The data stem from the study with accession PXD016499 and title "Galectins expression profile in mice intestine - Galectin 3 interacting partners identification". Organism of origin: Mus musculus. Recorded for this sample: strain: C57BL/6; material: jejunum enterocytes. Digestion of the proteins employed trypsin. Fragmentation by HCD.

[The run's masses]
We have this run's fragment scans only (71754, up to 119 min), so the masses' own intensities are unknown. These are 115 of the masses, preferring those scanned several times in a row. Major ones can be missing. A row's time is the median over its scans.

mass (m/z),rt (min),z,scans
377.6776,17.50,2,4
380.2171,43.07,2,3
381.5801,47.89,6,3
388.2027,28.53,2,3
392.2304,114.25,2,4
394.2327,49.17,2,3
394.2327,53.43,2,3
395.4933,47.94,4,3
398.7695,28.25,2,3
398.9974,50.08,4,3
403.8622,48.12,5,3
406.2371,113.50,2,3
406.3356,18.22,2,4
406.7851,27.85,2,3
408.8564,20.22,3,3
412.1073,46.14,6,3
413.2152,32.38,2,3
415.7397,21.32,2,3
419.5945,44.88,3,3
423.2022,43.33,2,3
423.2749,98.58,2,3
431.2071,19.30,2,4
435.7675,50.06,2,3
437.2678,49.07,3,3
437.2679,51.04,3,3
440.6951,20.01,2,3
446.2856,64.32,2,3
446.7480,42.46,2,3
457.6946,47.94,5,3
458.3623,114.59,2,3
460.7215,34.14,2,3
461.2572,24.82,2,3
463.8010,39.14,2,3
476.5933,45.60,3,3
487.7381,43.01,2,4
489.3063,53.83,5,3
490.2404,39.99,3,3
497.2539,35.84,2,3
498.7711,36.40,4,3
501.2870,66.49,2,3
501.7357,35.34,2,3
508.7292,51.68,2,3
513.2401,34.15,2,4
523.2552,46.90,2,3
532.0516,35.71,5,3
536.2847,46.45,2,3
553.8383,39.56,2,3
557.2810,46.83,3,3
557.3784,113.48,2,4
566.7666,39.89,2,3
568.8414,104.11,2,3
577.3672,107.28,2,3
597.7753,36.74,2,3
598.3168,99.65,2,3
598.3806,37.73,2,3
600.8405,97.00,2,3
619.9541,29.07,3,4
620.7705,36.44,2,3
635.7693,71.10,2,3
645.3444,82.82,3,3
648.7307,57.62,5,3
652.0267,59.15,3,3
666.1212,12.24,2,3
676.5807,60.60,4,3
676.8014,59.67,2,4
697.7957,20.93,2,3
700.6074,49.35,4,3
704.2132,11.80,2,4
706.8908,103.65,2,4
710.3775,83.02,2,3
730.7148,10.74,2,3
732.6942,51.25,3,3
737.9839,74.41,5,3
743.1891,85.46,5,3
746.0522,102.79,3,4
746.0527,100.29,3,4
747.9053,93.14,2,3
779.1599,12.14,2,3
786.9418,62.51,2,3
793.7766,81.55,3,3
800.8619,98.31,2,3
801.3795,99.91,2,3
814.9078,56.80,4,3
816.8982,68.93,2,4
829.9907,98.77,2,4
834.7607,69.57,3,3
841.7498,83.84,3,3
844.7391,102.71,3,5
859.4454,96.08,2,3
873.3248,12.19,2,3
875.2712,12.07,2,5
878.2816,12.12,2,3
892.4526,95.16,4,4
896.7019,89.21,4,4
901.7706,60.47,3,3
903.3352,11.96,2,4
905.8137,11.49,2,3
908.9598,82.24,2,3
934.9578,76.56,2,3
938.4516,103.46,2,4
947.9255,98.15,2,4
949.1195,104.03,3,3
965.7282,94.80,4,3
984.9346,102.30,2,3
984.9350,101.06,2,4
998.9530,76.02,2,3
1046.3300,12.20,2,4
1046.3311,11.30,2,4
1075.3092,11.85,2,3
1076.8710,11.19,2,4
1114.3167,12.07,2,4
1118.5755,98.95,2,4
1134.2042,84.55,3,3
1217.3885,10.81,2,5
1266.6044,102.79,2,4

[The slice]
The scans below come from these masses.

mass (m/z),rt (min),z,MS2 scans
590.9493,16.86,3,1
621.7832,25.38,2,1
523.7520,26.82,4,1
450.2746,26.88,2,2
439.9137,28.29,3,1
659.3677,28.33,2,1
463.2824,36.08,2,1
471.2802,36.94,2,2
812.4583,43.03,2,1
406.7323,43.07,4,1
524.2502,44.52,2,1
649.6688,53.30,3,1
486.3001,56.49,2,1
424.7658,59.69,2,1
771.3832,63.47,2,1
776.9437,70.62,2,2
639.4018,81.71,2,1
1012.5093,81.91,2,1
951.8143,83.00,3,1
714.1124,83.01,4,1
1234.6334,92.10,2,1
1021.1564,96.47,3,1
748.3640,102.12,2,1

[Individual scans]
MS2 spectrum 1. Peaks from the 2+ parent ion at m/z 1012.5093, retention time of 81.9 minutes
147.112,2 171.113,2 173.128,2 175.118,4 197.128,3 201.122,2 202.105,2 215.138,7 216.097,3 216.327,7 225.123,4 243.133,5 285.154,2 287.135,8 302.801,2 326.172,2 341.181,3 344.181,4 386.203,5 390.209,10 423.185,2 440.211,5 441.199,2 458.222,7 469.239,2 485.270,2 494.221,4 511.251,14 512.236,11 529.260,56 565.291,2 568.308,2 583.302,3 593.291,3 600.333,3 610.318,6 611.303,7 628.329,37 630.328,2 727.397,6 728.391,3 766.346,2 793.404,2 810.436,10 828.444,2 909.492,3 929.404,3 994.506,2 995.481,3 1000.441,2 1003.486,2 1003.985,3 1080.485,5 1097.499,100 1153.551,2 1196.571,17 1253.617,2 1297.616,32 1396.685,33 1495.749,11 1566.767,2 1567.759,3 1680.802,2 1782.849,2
What it could be:
* [Acetyl]-TVTNAVVTVPAYFNDSQR, leaning, 80%
* anything else, doubtful, 20%
Interpreted peaks: 171.113 [int AV] | 173.128 [int VT-CO] | 175.118 [y1] | 197.128 [int VP] | 201.122 [int VT] | 215.138 [a2] | 216.097 [int TN] | 225.123 [b2-H2O] | 243.133 [b2] | 285.154 [int NAV] | 287.135 [int TNA] | 326.172 [b3-H2O] | 344.181 [b3] | 386.203 [int VTNA] | 390.209 [y3] | 440.211 [b4-H2O] | 441.199 [b4-NH3] | 458.222 [b4] | 511.251 [b5-H2O] | 512.236 [b5-NH3] | 529.260 [b5] | 600.333 [a6] | 610.318 [b6-H2O] | 611.303 [b6-NH3] | 628.329 [b6] | 727.397 [b7] | 766.346 [y6] | 810.436 [b8-H2O] | 828.444 [b8] | 929.404 [y7] | 1000.441 [y8] | 1003.985 [parent-NH3++] | 1097.499 [y9] | 1196.571 [y10] | 1297.616 [y11] | 1396.685 [y12] | 1495.749 [y13]

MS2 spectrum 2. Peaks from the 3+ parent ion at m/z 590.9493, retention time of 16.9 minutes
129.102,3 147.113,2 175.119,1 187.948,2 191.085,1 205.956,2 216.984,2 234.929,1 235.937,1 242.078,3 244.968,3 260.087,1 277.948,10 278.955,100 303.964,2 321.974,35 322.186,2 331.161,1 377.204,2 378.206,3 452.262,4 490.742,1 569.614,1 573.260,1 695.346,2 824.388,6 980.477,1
What it could be:
* M[Oxidation]AEQYKEQAEKGNTK, tentative, 60%
* anything else, tentative, 40%
Interpreted peaks: 129.102 [y1-H2O] | 147.113 [y1] | 191.085 [a2] | 569.614 [parent-CH4SO+++]

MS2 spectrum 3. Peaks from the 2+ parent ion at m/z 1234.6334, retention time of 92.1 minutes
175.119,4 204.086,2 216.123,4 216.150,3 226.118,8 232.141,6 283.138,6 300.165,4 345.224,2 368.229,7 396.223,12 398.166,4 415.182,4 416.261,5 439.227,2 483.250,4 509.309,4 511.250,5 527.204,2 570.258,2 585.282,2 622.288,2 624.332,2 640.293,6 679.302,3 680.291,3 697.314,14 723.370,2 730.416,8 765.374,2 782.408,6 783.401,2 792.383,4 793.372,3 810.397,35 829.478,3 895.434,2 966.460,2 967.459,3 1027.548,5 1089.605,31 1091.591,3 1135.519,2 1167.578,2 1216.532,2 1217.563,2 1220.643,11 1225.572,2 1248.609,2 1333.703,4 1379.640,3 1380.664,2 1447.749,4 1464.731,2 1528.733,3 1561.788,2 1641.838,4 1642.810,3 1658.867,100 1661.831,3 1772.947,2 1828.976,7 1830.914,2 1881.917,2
What it could be:
* IGEDPQGIPNNLMPYVSQVAIGR, confident, 99%
Interpreted peaks: 175.119 [y1] | 226.118 [int PQ] | 232.141 [y2] | 283.138 [int PQG] | 345.224 [y3] | 396.223 [int PQGI] | 398.166 [int DPQG] | 415.182 [b4] | 416.261 [y4] | 439.227 [int IPNN] | 622.288 [b6-H2O] | 640.293 [b6] | 679.302 [b7-H2O] | 680.291 [b7-NH3] | 697.314 [b7] | 730.416 [y7] | 782.408 [a8] | 792.383 [b8-H2O] | 793.372 [b8-NH3] | 810.397 [b8] | 829.478 [y8] | 1027.548 [y19++] | 1089.605 [y10] | 1135.519 [b11] | 1220.643 [y11] | 1248.609 [b12] | 1379.640 [b13] | 1447.749 [y13] | 1641.838 [y15-NH3] | 1658.867 [y15] | 1828.976 [y17]

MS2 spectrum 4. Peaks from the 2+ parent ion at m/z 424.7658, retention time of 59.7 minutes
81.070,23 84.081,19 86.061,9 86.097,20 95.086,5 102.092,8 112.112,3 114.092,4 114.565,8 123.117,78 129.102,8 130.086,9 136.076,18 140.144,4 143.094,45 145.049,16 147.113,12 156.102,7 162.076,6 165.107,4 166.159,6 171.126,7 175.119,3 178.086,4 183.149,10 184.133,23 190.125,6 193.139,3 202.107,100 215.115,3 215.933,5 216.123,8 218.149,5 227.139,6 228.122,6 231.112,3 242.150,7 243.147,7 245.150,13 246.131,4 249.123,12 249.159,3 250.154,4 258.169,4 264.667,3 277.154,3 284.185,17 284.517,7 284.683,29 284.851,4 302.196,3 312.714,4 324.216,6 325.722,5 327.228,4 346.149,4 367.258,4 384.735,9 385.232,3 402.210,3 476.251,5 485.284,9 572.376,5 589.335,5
What it could be:
* IYQALIK, tentative, 45%
* anything else, tentative, 55%
Interpreted peaks: 84.081 [immonium K-NH3] | 86.097 [immonium L/I] | 129.102 [y1-H2O] | 130.086 [y1-NH3] | 136.076 [immonium Y] | 147.113 [y1] | 249.159 [a2] | 277.154 [b2] | 476.251 [b4] | 572.376 [y5] | 589.335 [b5]

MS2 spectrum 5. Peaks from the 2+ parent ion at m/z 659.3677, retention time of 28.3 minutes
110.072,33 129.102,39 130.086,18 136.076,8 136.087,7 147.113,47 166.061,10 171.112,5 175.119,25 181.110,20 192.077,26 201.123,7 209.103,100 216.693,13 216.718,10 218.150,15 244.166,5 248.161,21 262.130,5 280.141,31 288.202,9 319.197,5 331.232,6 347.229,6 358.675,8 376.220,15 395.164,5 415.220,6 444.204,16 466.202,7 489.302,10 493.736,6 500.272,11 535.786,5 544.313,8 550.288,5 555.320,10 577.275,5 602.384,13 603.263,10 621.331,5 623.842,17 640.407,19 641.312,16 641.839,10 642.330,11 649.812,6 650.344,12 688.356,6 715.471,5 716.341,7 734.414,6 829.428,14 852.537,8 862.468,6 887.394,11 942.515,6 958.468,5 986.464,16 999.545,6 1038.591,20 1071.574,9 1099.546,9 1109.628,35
What it could be:
* AHAGEHLLLGATK, confident, 99%
Interpreted peaks: 110.072 [immonium H] | 129.102 [y1-H2O] | 130.086 [y1-NH3] | 147.113 [y1] | 171.112 [int LG] | 181.110 [a2] | 209.103 [b2] | 248.161 [y2] | 262.130 [b3-H2O] | 280.141 [b3] | 319.197 [y3] | 358.675 [b7++] | 376.220 [y4] | 395.164 [int HAGE] | 415.220 [b8++] | 466.202 [b5] | 489.302 [y5] | 500.272 [b10++] | 535.786 [b11++] | 555.320 [y11++] | 602.384 [y6] | 603.263 [b6] | 623.842 [y12++] | 688.356 [a7] | 715.471 [y7] | 716.341 [b7] | 829.428 [b8] | 852.537 [y8] | 942.515 [b9] | 999.545 [b10] | 1038.591 [y10] | 1109.628 [y11]

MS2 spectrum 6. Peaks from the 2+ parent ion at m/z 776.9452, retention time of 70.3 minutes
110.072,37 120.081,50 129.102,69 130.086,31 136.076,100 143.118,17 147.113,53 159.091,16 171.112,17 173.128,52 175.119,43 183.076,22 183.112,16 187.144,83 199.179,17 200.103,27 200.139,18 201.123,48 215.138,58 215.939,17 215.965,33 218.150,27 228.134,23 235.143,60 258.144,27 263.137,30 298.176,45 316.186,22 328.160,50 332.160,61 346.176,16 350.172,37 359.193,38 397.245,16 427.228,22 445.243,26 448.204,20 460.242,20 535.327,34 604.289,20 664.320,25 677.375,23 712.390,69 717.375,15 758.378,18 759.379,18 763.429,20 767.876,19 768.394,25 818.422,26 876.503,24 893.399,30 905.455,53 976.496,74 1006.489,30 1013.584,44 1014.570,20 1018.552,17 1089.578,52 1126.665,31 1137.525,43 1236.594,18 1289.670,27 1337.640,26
What it could be:
* AQQVIHIIDFGLAK, confident, 99%
Interpreted peaks: 110.072 [immonium H] | 120.081 [immonium F] | 129.102 [y1-H2O] | 130.086 [y1-NH3] | 147.113 [y1] | 183.076 [b2-NH3] | 200.103 [b2] | 200.139 [y2-H2O] | 201.123 [y2-NH3] | 218.150 [y2] | 328.160 [b3] | 427.228 [b4] | 535.327 [y5] | 677.375 [b6] | 763.429 [y7] | 876.503 [y8] | 1013.584 [y9] | 1018.552 [b9] | 1126.665 [y10]

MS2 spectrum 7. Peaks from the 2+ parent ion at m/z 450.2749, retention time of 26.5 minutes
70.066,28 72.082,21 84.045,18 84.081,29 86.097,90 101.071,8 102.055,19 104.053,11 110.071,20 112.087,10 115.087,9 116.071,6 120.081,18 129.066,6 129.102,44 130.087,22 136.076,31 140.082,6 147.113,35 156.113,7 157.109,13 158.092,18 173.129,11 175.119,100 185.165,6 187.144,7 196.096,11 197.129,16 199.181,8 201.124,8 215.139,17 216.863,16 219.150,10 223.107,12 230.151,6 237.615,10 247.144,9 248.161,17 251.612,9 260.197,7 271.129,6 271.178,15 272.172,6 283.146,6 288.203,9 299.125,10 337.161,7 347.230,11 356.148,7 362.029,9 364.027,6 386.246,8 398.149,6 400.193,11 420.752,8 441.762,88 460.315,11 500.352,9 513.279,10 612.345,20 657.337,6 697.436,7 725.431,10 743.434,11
What it could be:
* RNELVIR, confident, 99%
Interpreted peaks: 72.082 [immonium V] | 84.045 [immonium E-H2O] | 86.097 [immonium L/I] | 102.055 [immonium E] | 112.087 [immonium R-NH3] | 157.109 [y1-H2O] | 158.092 [y1-NH3] | 175.119 [y1] | 271.178 [y2-NH3] | 288.203 [y2] | 400.193 [b3] | 441.762 [parent-NH3++] | 500.352 [y4] | 513.279 [b4] | 612.345 [b5] | 697.436 [a6] | 725.431 [b6] | 743.434 [y6]

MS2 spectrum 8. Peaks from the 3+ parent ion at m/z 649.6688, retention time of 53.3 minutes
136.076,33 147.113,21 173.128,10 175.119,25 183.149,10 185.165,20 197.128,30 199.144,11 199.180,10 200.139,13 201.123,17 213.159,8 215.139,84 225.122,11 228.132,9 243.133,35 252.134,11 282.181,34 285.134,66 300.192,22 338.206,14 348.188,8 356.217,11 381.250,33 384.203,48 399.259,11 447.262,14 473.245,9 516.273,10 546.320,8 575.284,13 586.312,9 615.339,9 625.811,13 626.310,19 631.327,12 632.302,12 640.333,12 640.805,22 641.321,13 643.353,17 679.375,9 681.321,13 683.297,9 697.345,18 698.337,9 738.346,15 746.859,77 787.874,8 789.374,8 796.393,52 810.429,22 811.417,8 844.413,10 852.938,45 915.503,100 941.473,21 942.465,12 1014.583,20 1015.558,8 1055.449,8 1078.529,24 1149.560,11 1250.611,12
What it could be:
* EILVNQTAHMLAC[Carbamidomethyl]YRK, confident, 99%
Interpreted peaks: 136.076 [immonium Y] | 147.113 [y1] | 185.165 [int LV-CO] | 213.159 [int LV] | 215.139 [a2] | 225.122 [b2-H2O] | 243.133 [b2] | 338.206 [b3-H2O] | 356.217 [b3] | 575.284 [y9++] | 625.811 [y10++] | 626.310 [y4] | 679.375 [b6-H2O] | 681.321 [y11-NH3++] | 697.345 [y5] | 738.346 [y12-NH3++] | 746.859 [y12++] | 787.874 [y13-NH3++] | 796.393 [y13++] | 810.429 [y6] | 844.413 [y14-NH3++] | 852.938 [y14++] | 941.473 [y7] | 1078.529 [y8] | 1149.560 [y9] | 1250.611 [y10]

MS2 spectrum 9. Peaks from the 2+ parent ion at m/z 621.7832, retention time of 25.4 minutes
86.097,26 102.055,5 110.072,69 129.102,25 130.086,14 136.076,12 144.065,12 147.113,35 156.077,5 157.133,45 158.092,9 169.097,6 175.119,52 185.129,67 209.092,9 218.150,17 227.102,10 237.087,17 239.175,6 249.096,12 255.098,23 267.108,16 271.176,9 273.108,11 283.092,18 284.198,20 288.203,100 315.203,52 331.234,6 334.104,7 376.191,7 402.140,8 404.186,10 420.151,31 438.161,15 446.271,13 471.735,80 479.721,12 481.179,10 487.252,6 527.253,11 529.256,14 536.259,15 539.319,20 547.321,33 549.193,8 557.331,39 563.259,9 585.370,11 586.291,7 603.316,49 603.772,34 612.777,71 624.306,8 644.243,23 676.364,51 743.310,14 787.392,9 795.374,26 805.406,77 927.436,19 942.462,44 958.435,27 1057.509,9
What it could be:
* [Acetyl]-EEHEETSAIR, fairly confident, 85%
* anything else, doubtful, 15%
Interpreted peaks: 86.097 [immonium L/I] | 102.055 [immonium E] | 110.072 [immonium H] | 144.065 [a1] | 157.133 [int AI-CO] | 158.092 [y1-NH3] | 175.119 [y1] | 185.129 [int AI] | 249.096 [int EH-H2O] | 267.108 [int EH] | 271.176 [y2-NH3] | 273.108 [a2] | 283.092 [b2-H2O] | 288.203 [y2] | 420.151 [b3-H2O] | 438.161 [b3] | 446.271 [y4] | 471.735 [y8++] | 527.253 [y9-H2O++] | 536.259 [y9++] | 547.321 [y5] | 549.193 [b4-H2O] | 612.777 [parent-H2O++] | 676.364 [y6] | 787.392 [y7-H2O] | 805.406 [y7] | 942.462 [y8]

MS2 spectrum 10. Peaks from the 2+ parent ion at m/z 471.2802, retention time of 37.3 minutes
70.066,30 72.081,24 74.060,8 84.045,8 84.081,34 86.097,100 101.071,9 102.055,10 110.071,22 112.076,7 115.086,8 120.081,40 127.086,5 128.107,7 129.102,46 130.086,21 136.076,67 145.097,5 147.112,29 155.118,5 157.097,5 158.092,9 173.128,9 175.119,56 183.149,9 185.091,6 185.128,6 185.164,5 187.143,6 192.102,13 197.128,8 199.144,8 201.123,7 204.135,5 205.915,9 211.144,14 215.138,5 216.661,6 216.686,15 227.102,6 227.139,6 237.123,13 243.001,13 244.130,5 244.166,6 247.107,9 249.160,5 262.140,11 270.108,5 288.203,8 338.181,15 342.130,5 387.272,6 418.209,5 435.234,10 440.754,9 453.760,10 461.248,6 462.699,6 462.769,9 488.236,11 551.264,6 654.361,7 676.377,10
What it could be: not identified

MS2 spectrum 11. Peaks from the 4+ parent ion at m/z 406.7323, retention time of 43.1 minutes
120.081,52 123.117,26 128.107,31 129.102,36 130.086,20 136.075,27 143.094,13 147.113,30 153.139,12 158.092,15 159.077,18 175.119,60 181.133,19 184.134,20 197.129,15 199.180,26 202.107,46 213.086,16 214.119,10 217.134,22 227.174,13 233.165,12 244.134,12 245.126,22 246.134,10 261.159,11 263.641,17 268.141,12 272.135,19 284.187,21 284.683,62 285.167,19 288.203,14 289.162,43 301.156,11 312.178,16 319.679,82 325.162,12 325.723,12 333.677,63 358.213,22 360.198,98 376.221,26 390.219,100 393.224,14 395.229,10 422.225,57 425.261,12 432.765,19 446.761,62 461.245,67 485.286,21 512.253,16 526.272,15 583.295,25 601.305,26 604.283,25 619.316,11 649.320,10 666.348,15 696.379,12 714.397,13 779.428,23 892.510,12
What it could be:
* QRHPFLLLGTTANR, confident, 99%
Interpreted peaks: 120.081 [immonium F] | 158.092 [y1-NH3] | 159.077 [int GT] | 175.119 [y1] | 199.180 [int LL-CO] | 217.134 [int PF-CO] | 227.174 [int LL] | 233.165 [int FL-CO] | 245.126 [int PF] | 261.159 [int FL] | 268.141 [b2-NH3] | 272.135 [y2-NH3] | 285.167 [b2] | 289.162 [y2] | 301.156 [y6-H2O++] | 325.162 [b5-NH3++] | 333.677 [b5++] | 358.213 [int PFL] | 360.198 [y3] | 390.219 [b6++] | 422.225 [b3] | 446.761 [b7++] | 461.245 [y4] | 601.305 [y6-H2O] | 619.316 [y6] | 649.320 [b5-NH3] | 666.348 [b5] | 714.397 [y7-H2O] | 779.428 [b6] | 892.510 [b7]

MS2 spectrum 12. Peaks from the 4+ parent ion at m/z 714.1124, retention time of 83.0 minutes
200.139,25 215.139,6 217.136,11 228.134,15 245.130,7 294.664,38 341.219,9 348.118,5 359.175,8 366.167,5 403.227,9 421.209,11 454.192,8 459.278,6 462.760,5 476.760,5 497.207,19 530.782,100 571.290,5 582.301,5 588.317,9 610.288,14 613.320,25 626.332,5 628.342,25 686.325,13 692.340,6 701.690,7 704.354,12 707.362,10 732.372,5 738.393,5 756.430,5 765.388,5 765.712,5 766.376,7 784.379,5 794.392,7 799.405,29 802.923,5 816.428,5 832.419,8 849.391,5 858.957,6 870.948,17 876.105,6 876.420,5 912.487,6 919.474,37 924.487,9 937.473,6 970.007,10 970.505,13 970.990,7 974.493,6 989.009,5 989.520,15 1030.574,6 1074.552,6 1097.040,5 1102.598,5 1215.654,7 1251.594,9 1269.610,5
What it could be:
* NLMLSTSEEMIEKEFNSIKPGAVER at M+1, fairly confident, 90%
Interpreted peaks: 200.139 [a2] | 228.134 [b2] | 359.175 [b3] | 403.227 [y3] | 628.342 [y6] | 756.430 [y7] | 765.388 [y20+++] | 794.392 [y21+++] | 858.957 [y15++] | 876.420 [b8] | 924.487 [y16++] | 989.009 [y17++] | 1097.040 [y19++]

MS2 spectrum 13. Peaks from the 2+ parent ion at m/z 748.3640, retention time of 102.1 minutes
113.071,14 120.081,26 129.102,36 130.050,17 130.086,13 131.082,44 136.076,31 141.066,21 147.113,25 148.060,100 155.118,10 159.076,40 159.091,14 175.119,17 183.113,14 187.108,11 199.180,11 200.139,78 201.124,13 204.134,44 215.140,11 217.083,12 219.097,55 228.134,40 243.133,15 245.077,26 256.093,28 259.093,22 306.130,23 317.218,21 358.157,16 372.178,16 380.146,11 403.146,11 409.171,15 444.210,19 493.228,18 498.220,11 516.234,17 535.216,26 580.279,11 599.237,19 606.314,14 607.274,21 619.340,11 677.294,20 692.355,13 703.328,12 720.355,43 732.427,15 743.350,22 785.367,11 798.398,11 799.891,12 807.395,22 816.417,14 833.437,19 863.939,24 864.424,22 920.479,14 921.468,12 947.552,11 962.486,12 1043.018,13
What it could be:
* NITDYLIEEVSAE, confident, 99%
Interpreted peaks: 130.050 [y1-H2O] | 136.076 [immonium Y] | 148.060 [y1] | 200.139 [a2] | 219.097 [y2] | 228.134 [b2] | 306.130 [y3] | 372.178 [int IEE] | 380.146 [int TDY] | 444.210 [b4] | 493.228 [int ITDY] | 516.234 [y5-H2O] | 607.274 [b5] | 703.328 [b6-NH3] | 720.355 [b6] | 816.417 [b7-NH3] | 833.437 [b7] | 962.486 [b8]

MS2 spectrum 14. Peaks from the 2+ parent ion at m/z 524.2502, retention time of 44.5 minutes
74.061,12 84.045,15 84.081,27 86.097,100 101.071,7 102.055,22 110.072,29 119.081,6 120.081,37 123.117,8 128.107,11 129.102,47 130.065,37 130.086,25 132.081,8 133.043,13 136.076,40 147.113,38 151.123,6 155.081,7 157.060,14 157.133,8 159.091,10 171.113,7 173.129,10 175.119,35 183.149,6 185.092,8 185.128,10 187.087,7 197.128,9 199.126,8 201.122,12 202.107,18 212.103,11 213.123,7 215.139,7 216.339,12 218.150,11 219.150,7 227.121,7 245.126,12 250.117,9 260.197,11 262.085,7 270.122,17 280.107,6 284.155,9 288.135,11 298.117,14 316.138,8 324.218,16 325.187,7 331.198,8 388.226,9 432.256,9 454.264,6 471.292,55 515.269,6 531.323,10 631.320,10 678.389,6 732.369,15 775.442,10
What it could be:
* EWTC[Carbamidomethyl]PNLK, confident, 99%
Interpreted peaks: 74.061 [immonium T] | 84.045 [immonium E-H2O] | 84.081 [immonium K-NH3] | 86.097 [immonium L/I] | 102.055 [a1] | 129.102 [y1-H2O] | 130.086 [y1-NH3] | 133.043 [immonium C(cam)] | 147.113 [y1] | 159.091 [immonium W] | 260.197 [y2] | 288.135 [a2] | 298.117 [b2-H2O] | 325.187 [int PNL] | 454.264 [y4-NH3] | 471.292 [y4] | 631.320 [y5] | 732.369 [y6]
Another precursor seems to contribute: GSEPFVTGVR (2+, m/z 524.77): 175.119 [y1] | 432.256 [y4] | 531.323 [y5] | 678.389 [y6] | 775.442 [y7]

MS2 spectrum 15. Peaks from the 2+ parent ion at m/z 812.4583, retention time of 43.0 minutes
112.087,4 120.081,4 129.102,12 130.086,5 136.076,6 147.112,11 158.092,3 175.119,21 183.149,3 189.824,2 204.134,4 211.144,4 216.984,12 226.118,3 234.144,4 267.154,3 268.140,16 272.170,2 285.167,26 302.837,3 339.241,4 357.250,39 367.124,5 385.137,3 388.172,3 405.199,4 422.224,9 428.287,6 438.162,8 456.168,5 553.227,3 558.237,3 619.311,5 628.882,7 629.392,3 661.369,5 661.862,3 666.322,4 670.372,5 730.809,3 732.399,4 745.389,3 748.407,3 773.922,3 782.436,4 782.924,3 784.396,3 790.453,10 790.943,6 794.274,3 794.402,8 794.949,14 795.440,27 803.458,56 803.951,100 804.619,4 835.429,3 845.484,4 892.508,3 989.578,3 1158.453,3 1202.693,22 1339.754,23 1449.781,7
The same neutral mass as scan 11, in a different charge state and at about the same time. Shared peaks include that scan's b2, b3, b7, y1 and y6.
What it could be:
* QRHPFLLLGTTANR, fairly confident, 90%
Interpreted peaks: 112.087 [immonium R-NH3] | 120.081 [immonium F] | 158.092 [y1-NH3] | 175.119 [y1] | 267.154 [b2-H2O] | 268.140 [b2-NH3] | 285.167 [b2] | 405.199 [b3-NH3] | 422.224 [b3] | 619.311 [y6] | 661.369 [y12-H2O++] | 661.862 [y12-NH3++] | 670.372 [y12++] | 732.399 [y7] | 803.458 [parent-H2O++] | 803.951 [parent-NH3++] | 845.484 [y8] | 892.508 [b7] | 1202.693 [y11] | 1339.754 [y12] | 1449.781 [b13]

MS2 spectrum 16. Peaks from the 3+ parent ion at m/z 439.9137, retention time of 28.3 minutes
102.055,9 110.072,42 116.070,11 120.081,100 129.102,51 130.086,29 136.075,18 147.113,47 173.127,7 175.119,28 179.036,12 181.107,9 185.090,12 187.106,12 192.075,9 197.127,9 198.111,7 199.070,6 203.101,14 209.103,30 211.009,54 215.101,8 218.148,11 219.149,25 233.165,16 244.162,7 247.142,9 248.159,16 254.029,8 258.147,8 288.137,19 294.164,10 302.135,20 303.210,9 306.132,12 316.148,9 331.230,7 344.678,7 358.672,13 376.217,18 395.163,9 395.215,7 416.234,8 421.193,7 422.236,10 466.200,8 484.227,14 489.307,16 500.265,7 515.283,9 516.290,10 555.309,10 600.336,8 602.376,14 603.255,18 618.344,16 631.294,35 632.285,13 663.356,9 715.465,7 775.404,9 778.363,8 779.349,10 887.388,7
Same neutral mass as scan 5, in a different charge state and at about the same time. Recurring here: scan 5's b10++, y1, y2, y4, y5, y6, y7 and y11++.
What it could be:
* AHAGEHLLLGATK, confident, 99%
Interpreted peaks: 102.055 [immonium E] | 110.072 [immonium H] | 116.070 [y2-NH3++] | 129.102 [y1-H2O] | 130.086 [y1-NH3] | 147.113 [y1] | 181.107 [a2] | 209.103 [b2] | 248.159 [y2] | 302.135 [b6++] | 358.672 [b7++] | 376.217 [y4] | 395.163 [int HAGE] | 416.234 [y12+++] | 466.200 [b5] | 489.307 [y5] | 500.265 [b10++] | 555.309 [y11++] | 602.376 [y6] | 603.255 [b6] | 715.465 [y7]

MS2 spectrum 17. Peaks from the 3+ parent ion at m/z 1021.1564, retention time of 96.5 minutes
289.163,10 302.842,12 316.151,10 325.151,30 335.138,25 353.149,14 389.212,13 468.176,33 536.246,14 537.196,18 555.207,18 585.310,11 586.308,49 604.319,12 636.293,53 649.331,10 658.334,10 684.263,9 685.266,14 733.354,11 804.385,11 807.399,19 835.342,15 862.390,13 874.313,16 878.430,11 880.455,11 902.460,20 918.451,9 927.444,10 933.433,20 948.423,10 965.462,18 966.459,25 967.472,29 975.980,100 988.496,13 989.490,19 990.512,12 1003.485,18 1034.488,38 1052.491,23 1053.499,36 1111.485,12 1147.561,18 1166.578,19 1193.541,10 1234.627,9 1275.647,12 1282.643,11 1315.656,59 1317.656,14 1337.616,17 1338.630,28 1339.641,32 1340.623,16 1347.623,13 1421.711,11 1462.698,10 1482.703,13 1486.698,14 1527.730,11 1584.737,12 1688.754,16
What it could be:
* SDLFQEDLYPPTAGPDPALTAEEW[Oxidation]LGGR, leaning, 70%
* anything else, doubtful, 30%
Interpreted peaks: 289.163 [y3] | 316.151 [b3] | 389.212 [int LFQ] | 604.319 [y5] | 649.331 [y12-H2O++] | 658.334 [y12++] | 733.354 [y6] | 835.342 [b7] | 862.390 [y7] | 918.451 [y18-H2O++] | 927.444 [y18++] | 933.433 [y8] | 948.423 [b8] | 967.472 [y19-NH3++] | 975.980 [y19++] | 1034.488 [y9] | 1111.485 [b9] | 1147.561 [y10] | 1315.656 [y12] | 1527.730 [y14] | 1584.737 [y15]

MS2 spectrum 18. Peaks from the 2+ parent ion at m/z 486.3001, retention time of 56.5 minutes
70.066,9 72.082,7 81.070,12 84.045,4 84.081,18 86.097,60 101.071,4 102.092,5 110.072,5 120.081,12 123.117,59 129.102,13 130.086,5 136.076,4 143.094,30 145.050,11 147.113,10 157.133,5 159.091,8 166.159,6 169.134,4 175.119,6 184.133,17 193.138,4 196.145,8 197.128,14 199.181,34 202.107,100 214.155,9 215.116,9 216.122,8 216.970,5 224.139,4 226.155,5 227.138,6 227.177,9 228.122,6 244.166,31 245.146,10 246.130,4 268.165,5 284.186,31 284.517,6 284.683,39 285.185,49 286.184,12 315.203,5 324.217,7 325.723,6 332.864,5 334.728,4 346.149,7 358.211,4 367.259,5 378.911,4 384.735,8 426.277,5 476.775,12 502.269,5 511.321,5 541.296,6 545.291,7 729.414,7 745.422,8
What it could be:
* IIFSPVAPK, confident, 99%
Interpreted peaks: 70.066 [immonium P] | 72.082 [immonium V] | 84.081 [immonium K-NH3] | 86.097 [immonium L/I] | 120.081 [immonium F] | 129.102 [y1-H2O] | 130.086 [y1-NH3] | 147.113 [y1] | 199.181 [a2] | 226.155 [y2-H2O] | 227.138 [y2-NH3] | 227.177 [b2] | 244.166 [y2] | 268.165 [int PVA] | 315.203 [y3] | 511.321 [y5] | 745.422 [y7]

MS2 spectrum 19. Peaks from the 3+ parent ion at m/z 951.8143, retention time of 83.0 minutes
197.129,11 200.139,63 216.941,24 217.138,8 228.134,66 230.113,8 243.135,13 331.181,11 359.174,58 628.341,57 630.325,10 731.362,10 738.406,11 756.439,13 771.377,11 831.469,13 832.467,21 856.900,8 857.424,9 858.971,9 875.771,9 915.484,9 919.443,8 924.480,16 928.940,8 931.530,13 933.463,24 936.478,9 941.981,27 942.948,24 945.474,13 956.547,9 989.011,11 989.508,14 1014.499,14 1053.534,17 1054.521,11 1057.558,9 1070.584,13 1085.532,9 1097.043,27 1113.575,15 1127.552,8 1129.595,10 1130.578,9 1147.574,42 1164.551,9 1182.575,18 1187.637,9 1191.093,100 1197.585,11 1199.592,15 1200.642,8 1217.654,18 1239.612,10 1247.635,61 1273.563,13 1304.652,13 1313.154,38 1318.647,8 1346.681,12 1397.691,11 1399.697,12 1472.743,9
What it could be:
* NLMLSTSEEMIEKEFNSIKPGAVER at M+1, confident, 99%
Interpreted peaks: 200.139 [a2] | 228.134 [b2] | 243.135 [int IE] | 331.181 [a3] | 359.174 [b3] | 628.341 [y6] | 756.439 [y7] | 858.971 [y15++] | 875.771 [y23+++] | 915.484 [y16-H2O++] | 924.480 [y16++] | 945.474 [parent-H2O+++] | 956.547 [y9] | 989.011 [y17++] | 989.508 [y17++ 13C] | 1053.534 [y18++] | 1070.584 [y10] | 1097.043 [y19++] | 1147.574 [y20++] | 1182.575 [y21-NH3++] | 1191.093 [y21++] | 1200.642 [y11-NH3] | 1217.654 [y11] | 1247.635 [y22++] | 1304.652 [y23-NH3++] | 1313.154 [y23++] | 1346.681 [y12]

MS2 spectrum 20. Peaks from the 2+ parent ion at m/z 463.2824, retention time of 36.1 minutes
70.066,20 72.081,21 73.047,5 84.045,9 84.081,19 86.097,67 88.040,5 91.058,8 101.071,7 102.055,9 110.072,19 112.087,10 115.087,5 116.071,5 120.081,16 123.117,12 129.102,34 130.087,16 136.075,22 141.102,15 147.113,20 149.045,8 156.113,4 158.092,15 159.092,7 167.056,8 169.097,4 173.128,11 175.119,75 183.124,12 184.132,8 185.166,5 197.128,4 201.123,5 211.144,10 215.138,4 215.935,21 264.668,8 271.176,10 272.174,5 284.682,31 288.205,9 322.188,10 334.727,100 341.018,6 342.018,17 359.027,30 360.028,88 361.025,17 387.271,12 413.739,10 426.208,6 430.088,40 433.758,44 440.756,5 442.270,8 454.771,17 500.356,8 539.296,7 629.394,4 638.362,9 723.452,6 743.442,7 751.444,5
Relative to scan 7, the neutral mass is about 26.01 Da heavier. The peaks in common include that scan's y1, y2, y4 and y6. Moved by the same mass: scan 7's b3 to 426.208, b4 to 539.296, b5 to 638.362, b6 to 751.444.
What it could be:
* [Delta:H(2)C(2)]-RNELVIR, leaning, 80%
* anything else, doubtful, 20%
Interpreted peaks: 72.081 [immonium V] | 84.045 [immonium E-H2O] | 86.097 [immonium L/I] | 102.055 [immonium E] | 112.087 [immonium R-NH3] | 158.092 [y1-NH3] | 175.119 [y1] | 183.124 [b1] | 271.176 [y2-NH3] | 288.205 [y2] | 387.271 [y3] | 426.208 [b3] | 454.771 [parent-NH3++] | 500.356 [y4] | 539.296 [b4] | 629.394 [y5] | 638.362 [b5] | 723.452 [a6] | 743.442 [y6] | 751.444 [b6]

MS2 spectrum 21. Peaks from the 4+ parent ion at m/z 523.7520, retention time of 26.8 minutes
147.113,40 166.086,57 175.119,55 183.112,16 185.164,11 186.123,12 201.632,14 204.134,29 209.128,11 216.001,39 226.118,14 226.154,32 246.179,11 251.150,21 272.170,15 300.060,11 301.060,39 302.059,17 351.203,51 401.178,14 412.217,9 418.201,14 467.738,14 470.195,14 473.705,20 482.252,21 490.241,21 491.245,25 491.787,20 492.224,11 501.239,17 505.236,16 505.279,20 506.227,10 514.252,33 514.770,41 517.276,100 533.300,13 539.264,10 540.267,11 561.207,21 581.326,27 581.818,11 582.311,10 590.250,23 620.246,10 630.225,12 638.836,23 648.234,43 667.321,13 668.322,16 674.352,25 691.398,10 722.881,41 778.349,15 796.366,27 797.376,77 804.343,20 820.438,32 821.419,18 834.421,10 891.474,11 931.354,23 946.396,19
What it could be:
* REDC[Carbamidomethyl]SPADKPYIEEARR, confident, 99%
Interpreted peaks: 175.119 [y1] | 201.632 [y3++] | 401.178 [b3] | 412.217 [int PADK] | 482.252 [y12+++] | 517.276 [y8++] | 561.207 [b4] | 581.326 [y9++] | 620.246 [a5] | 630.225 [b5-H2O] | 638.836 [y10++] | 648.234 [b5] | 674.352 [y11++] | 722.881 [y12++] | 931.354 [b8]

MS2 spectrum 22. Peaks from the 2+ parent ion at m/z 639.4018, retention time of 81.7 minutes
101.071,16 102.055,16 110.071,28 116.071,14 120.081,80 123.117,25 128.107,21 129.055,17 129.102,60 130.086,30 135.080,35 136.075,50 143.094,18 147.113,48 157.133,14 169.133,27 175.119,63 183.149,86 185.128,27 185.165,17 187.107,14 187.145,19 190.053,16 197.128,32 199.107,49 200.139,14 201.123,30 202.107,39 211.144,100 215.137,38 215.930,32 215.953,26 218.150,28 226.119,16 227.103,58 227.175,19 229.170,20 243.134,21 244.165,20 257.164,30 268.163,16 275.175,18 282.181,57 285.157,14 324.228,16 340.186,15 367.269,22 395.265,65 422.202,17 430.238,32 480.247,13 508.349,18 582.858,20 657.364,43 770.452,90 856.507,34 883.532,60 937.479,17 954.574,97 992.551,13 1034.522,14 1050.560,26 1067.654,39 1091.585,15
What it could be:
* LPIAILNIGPTR, confident, 99%
Interpreted peaks: 175.119 [y1] | 183.149 [a2] | 211.144 [b2] | 268.163 [int IGP] | 282.181 [int PIA] | 285.157 [int NIG] | 324.228 [b3] | 367.269 [a4] | 395.265 [b4] | 430.238 [y4] | 508.349 [b5] | 582.858 [y11++] | 657.364 [y6] | 770.452 [y7] | 883.532 [y8] | 954.574 [y9] | 1067.654 [y10]

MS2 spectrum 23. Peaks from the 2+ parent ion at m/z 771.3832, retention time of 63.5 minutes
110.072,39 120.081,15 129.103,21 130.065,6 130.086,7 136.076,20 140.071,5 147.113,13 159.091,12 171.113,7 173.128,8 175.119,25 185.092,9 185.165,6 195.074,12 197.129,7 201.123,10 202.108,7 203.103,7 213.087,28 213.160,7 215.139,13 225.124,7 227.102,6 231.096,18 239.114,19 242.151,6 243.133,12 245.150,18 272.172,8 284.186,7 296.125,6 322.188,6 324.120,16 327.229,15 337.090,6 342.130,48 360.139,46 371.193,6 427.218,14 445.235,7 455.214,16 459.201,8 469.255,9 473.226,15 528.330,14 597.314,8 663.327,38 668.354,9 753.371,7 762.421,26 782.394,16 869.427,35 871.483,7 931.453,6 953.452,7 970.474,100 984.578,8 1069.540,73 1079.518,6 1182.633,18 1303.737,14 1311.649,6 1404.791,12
What it could be:
* ETEIVTSNAQFFR, confident, 99%
Interpreted peaks: 120.081 [immonium F] | 173.128 [int VT-CO] | 175.119 [y1] | 185.165 [int IV-CO] | 201.123 [int VT] | 203.103 [a2] | 213.087 [b2-H2O] | 213.160 [int IV] | 215.139 [int EI-CO] | 225.124 [int EI-H2O] | 231.096 [b2] | 243.133 [int EI] | 322.188 [y2] | 342.130 [b3-H2O] | 360.139 [b3] | 455.214 [b4-H2O] | 469.255 [y3] | 473.226 [b4] | 597.314 [y4] | 668.354 [y5] | 782.394 [y6] | 869.427 [y7] | 953.452 [y8-NH3] | 970.474 [y8] | 1069.540 [y9] | 1182.633 [y10]
Another precursor seems to contribute: HTGYVIELQNIVR (2+, m/z 771.42): 239.114 [b2] | 459.201 [b4] | 984.578 [y8] | 1303.737 [y11] | 1404.791 [y12]

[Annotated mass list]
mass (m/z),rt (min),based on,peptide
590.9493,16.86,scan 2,M[Oxidation]AEQYKEQAEKGNTK (uncertain)
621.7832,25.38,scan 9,[Acetyl]-EEHEETSAIR
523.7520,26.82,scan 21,REDC[Carbamidomethyl]SPADKPYIEEARR
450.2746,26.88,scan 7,RNELVIR
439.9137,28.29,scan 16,AHAGEHLLLGATK
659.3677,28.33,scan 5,AHAGEHLLLGATK
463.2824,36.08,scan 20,[Delta:H(2)C(2)]-RNELVIR (uncertain)
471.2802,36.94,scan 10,no label
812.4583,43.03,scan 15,QRHPFLLLGTTANR
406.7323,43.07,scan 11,QRHPFLLLGTTANR
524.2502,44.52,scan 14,EWTC[Carbamidomethyl]PNLK
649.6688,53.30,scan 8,EILVNQTAHMLAC[Carbamidomethyl]YRK
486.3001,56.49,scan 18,IIFSPVAPK
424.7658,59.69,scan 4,IYQALIK (only a guess)
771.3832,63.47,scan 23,ETEIVTSNAQFFR
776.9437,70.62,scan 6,AQQVIHIIDFGLAK
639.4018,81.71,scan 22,LPIAILNIGPTR
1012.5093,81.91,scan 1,[Acetyl]-TVTNAVVTVPAYFNDSQR (uncertain)
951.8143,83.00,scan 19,NLMLSTSEEMIEKEFNSIKPGAVER at M+1
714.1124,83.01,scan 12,NLMLSTSEEMIEKEFNSIKPGAVER at M+1
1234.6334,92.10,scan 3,IGEDPQGIPNNLMPYVSQVAIGR
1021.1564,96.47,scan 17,SDLFQEDLYPPTAGPDPALTAEEW[Oxidation]LGGR (uncertain)
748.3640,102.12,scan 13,NITDYLIEEVSAE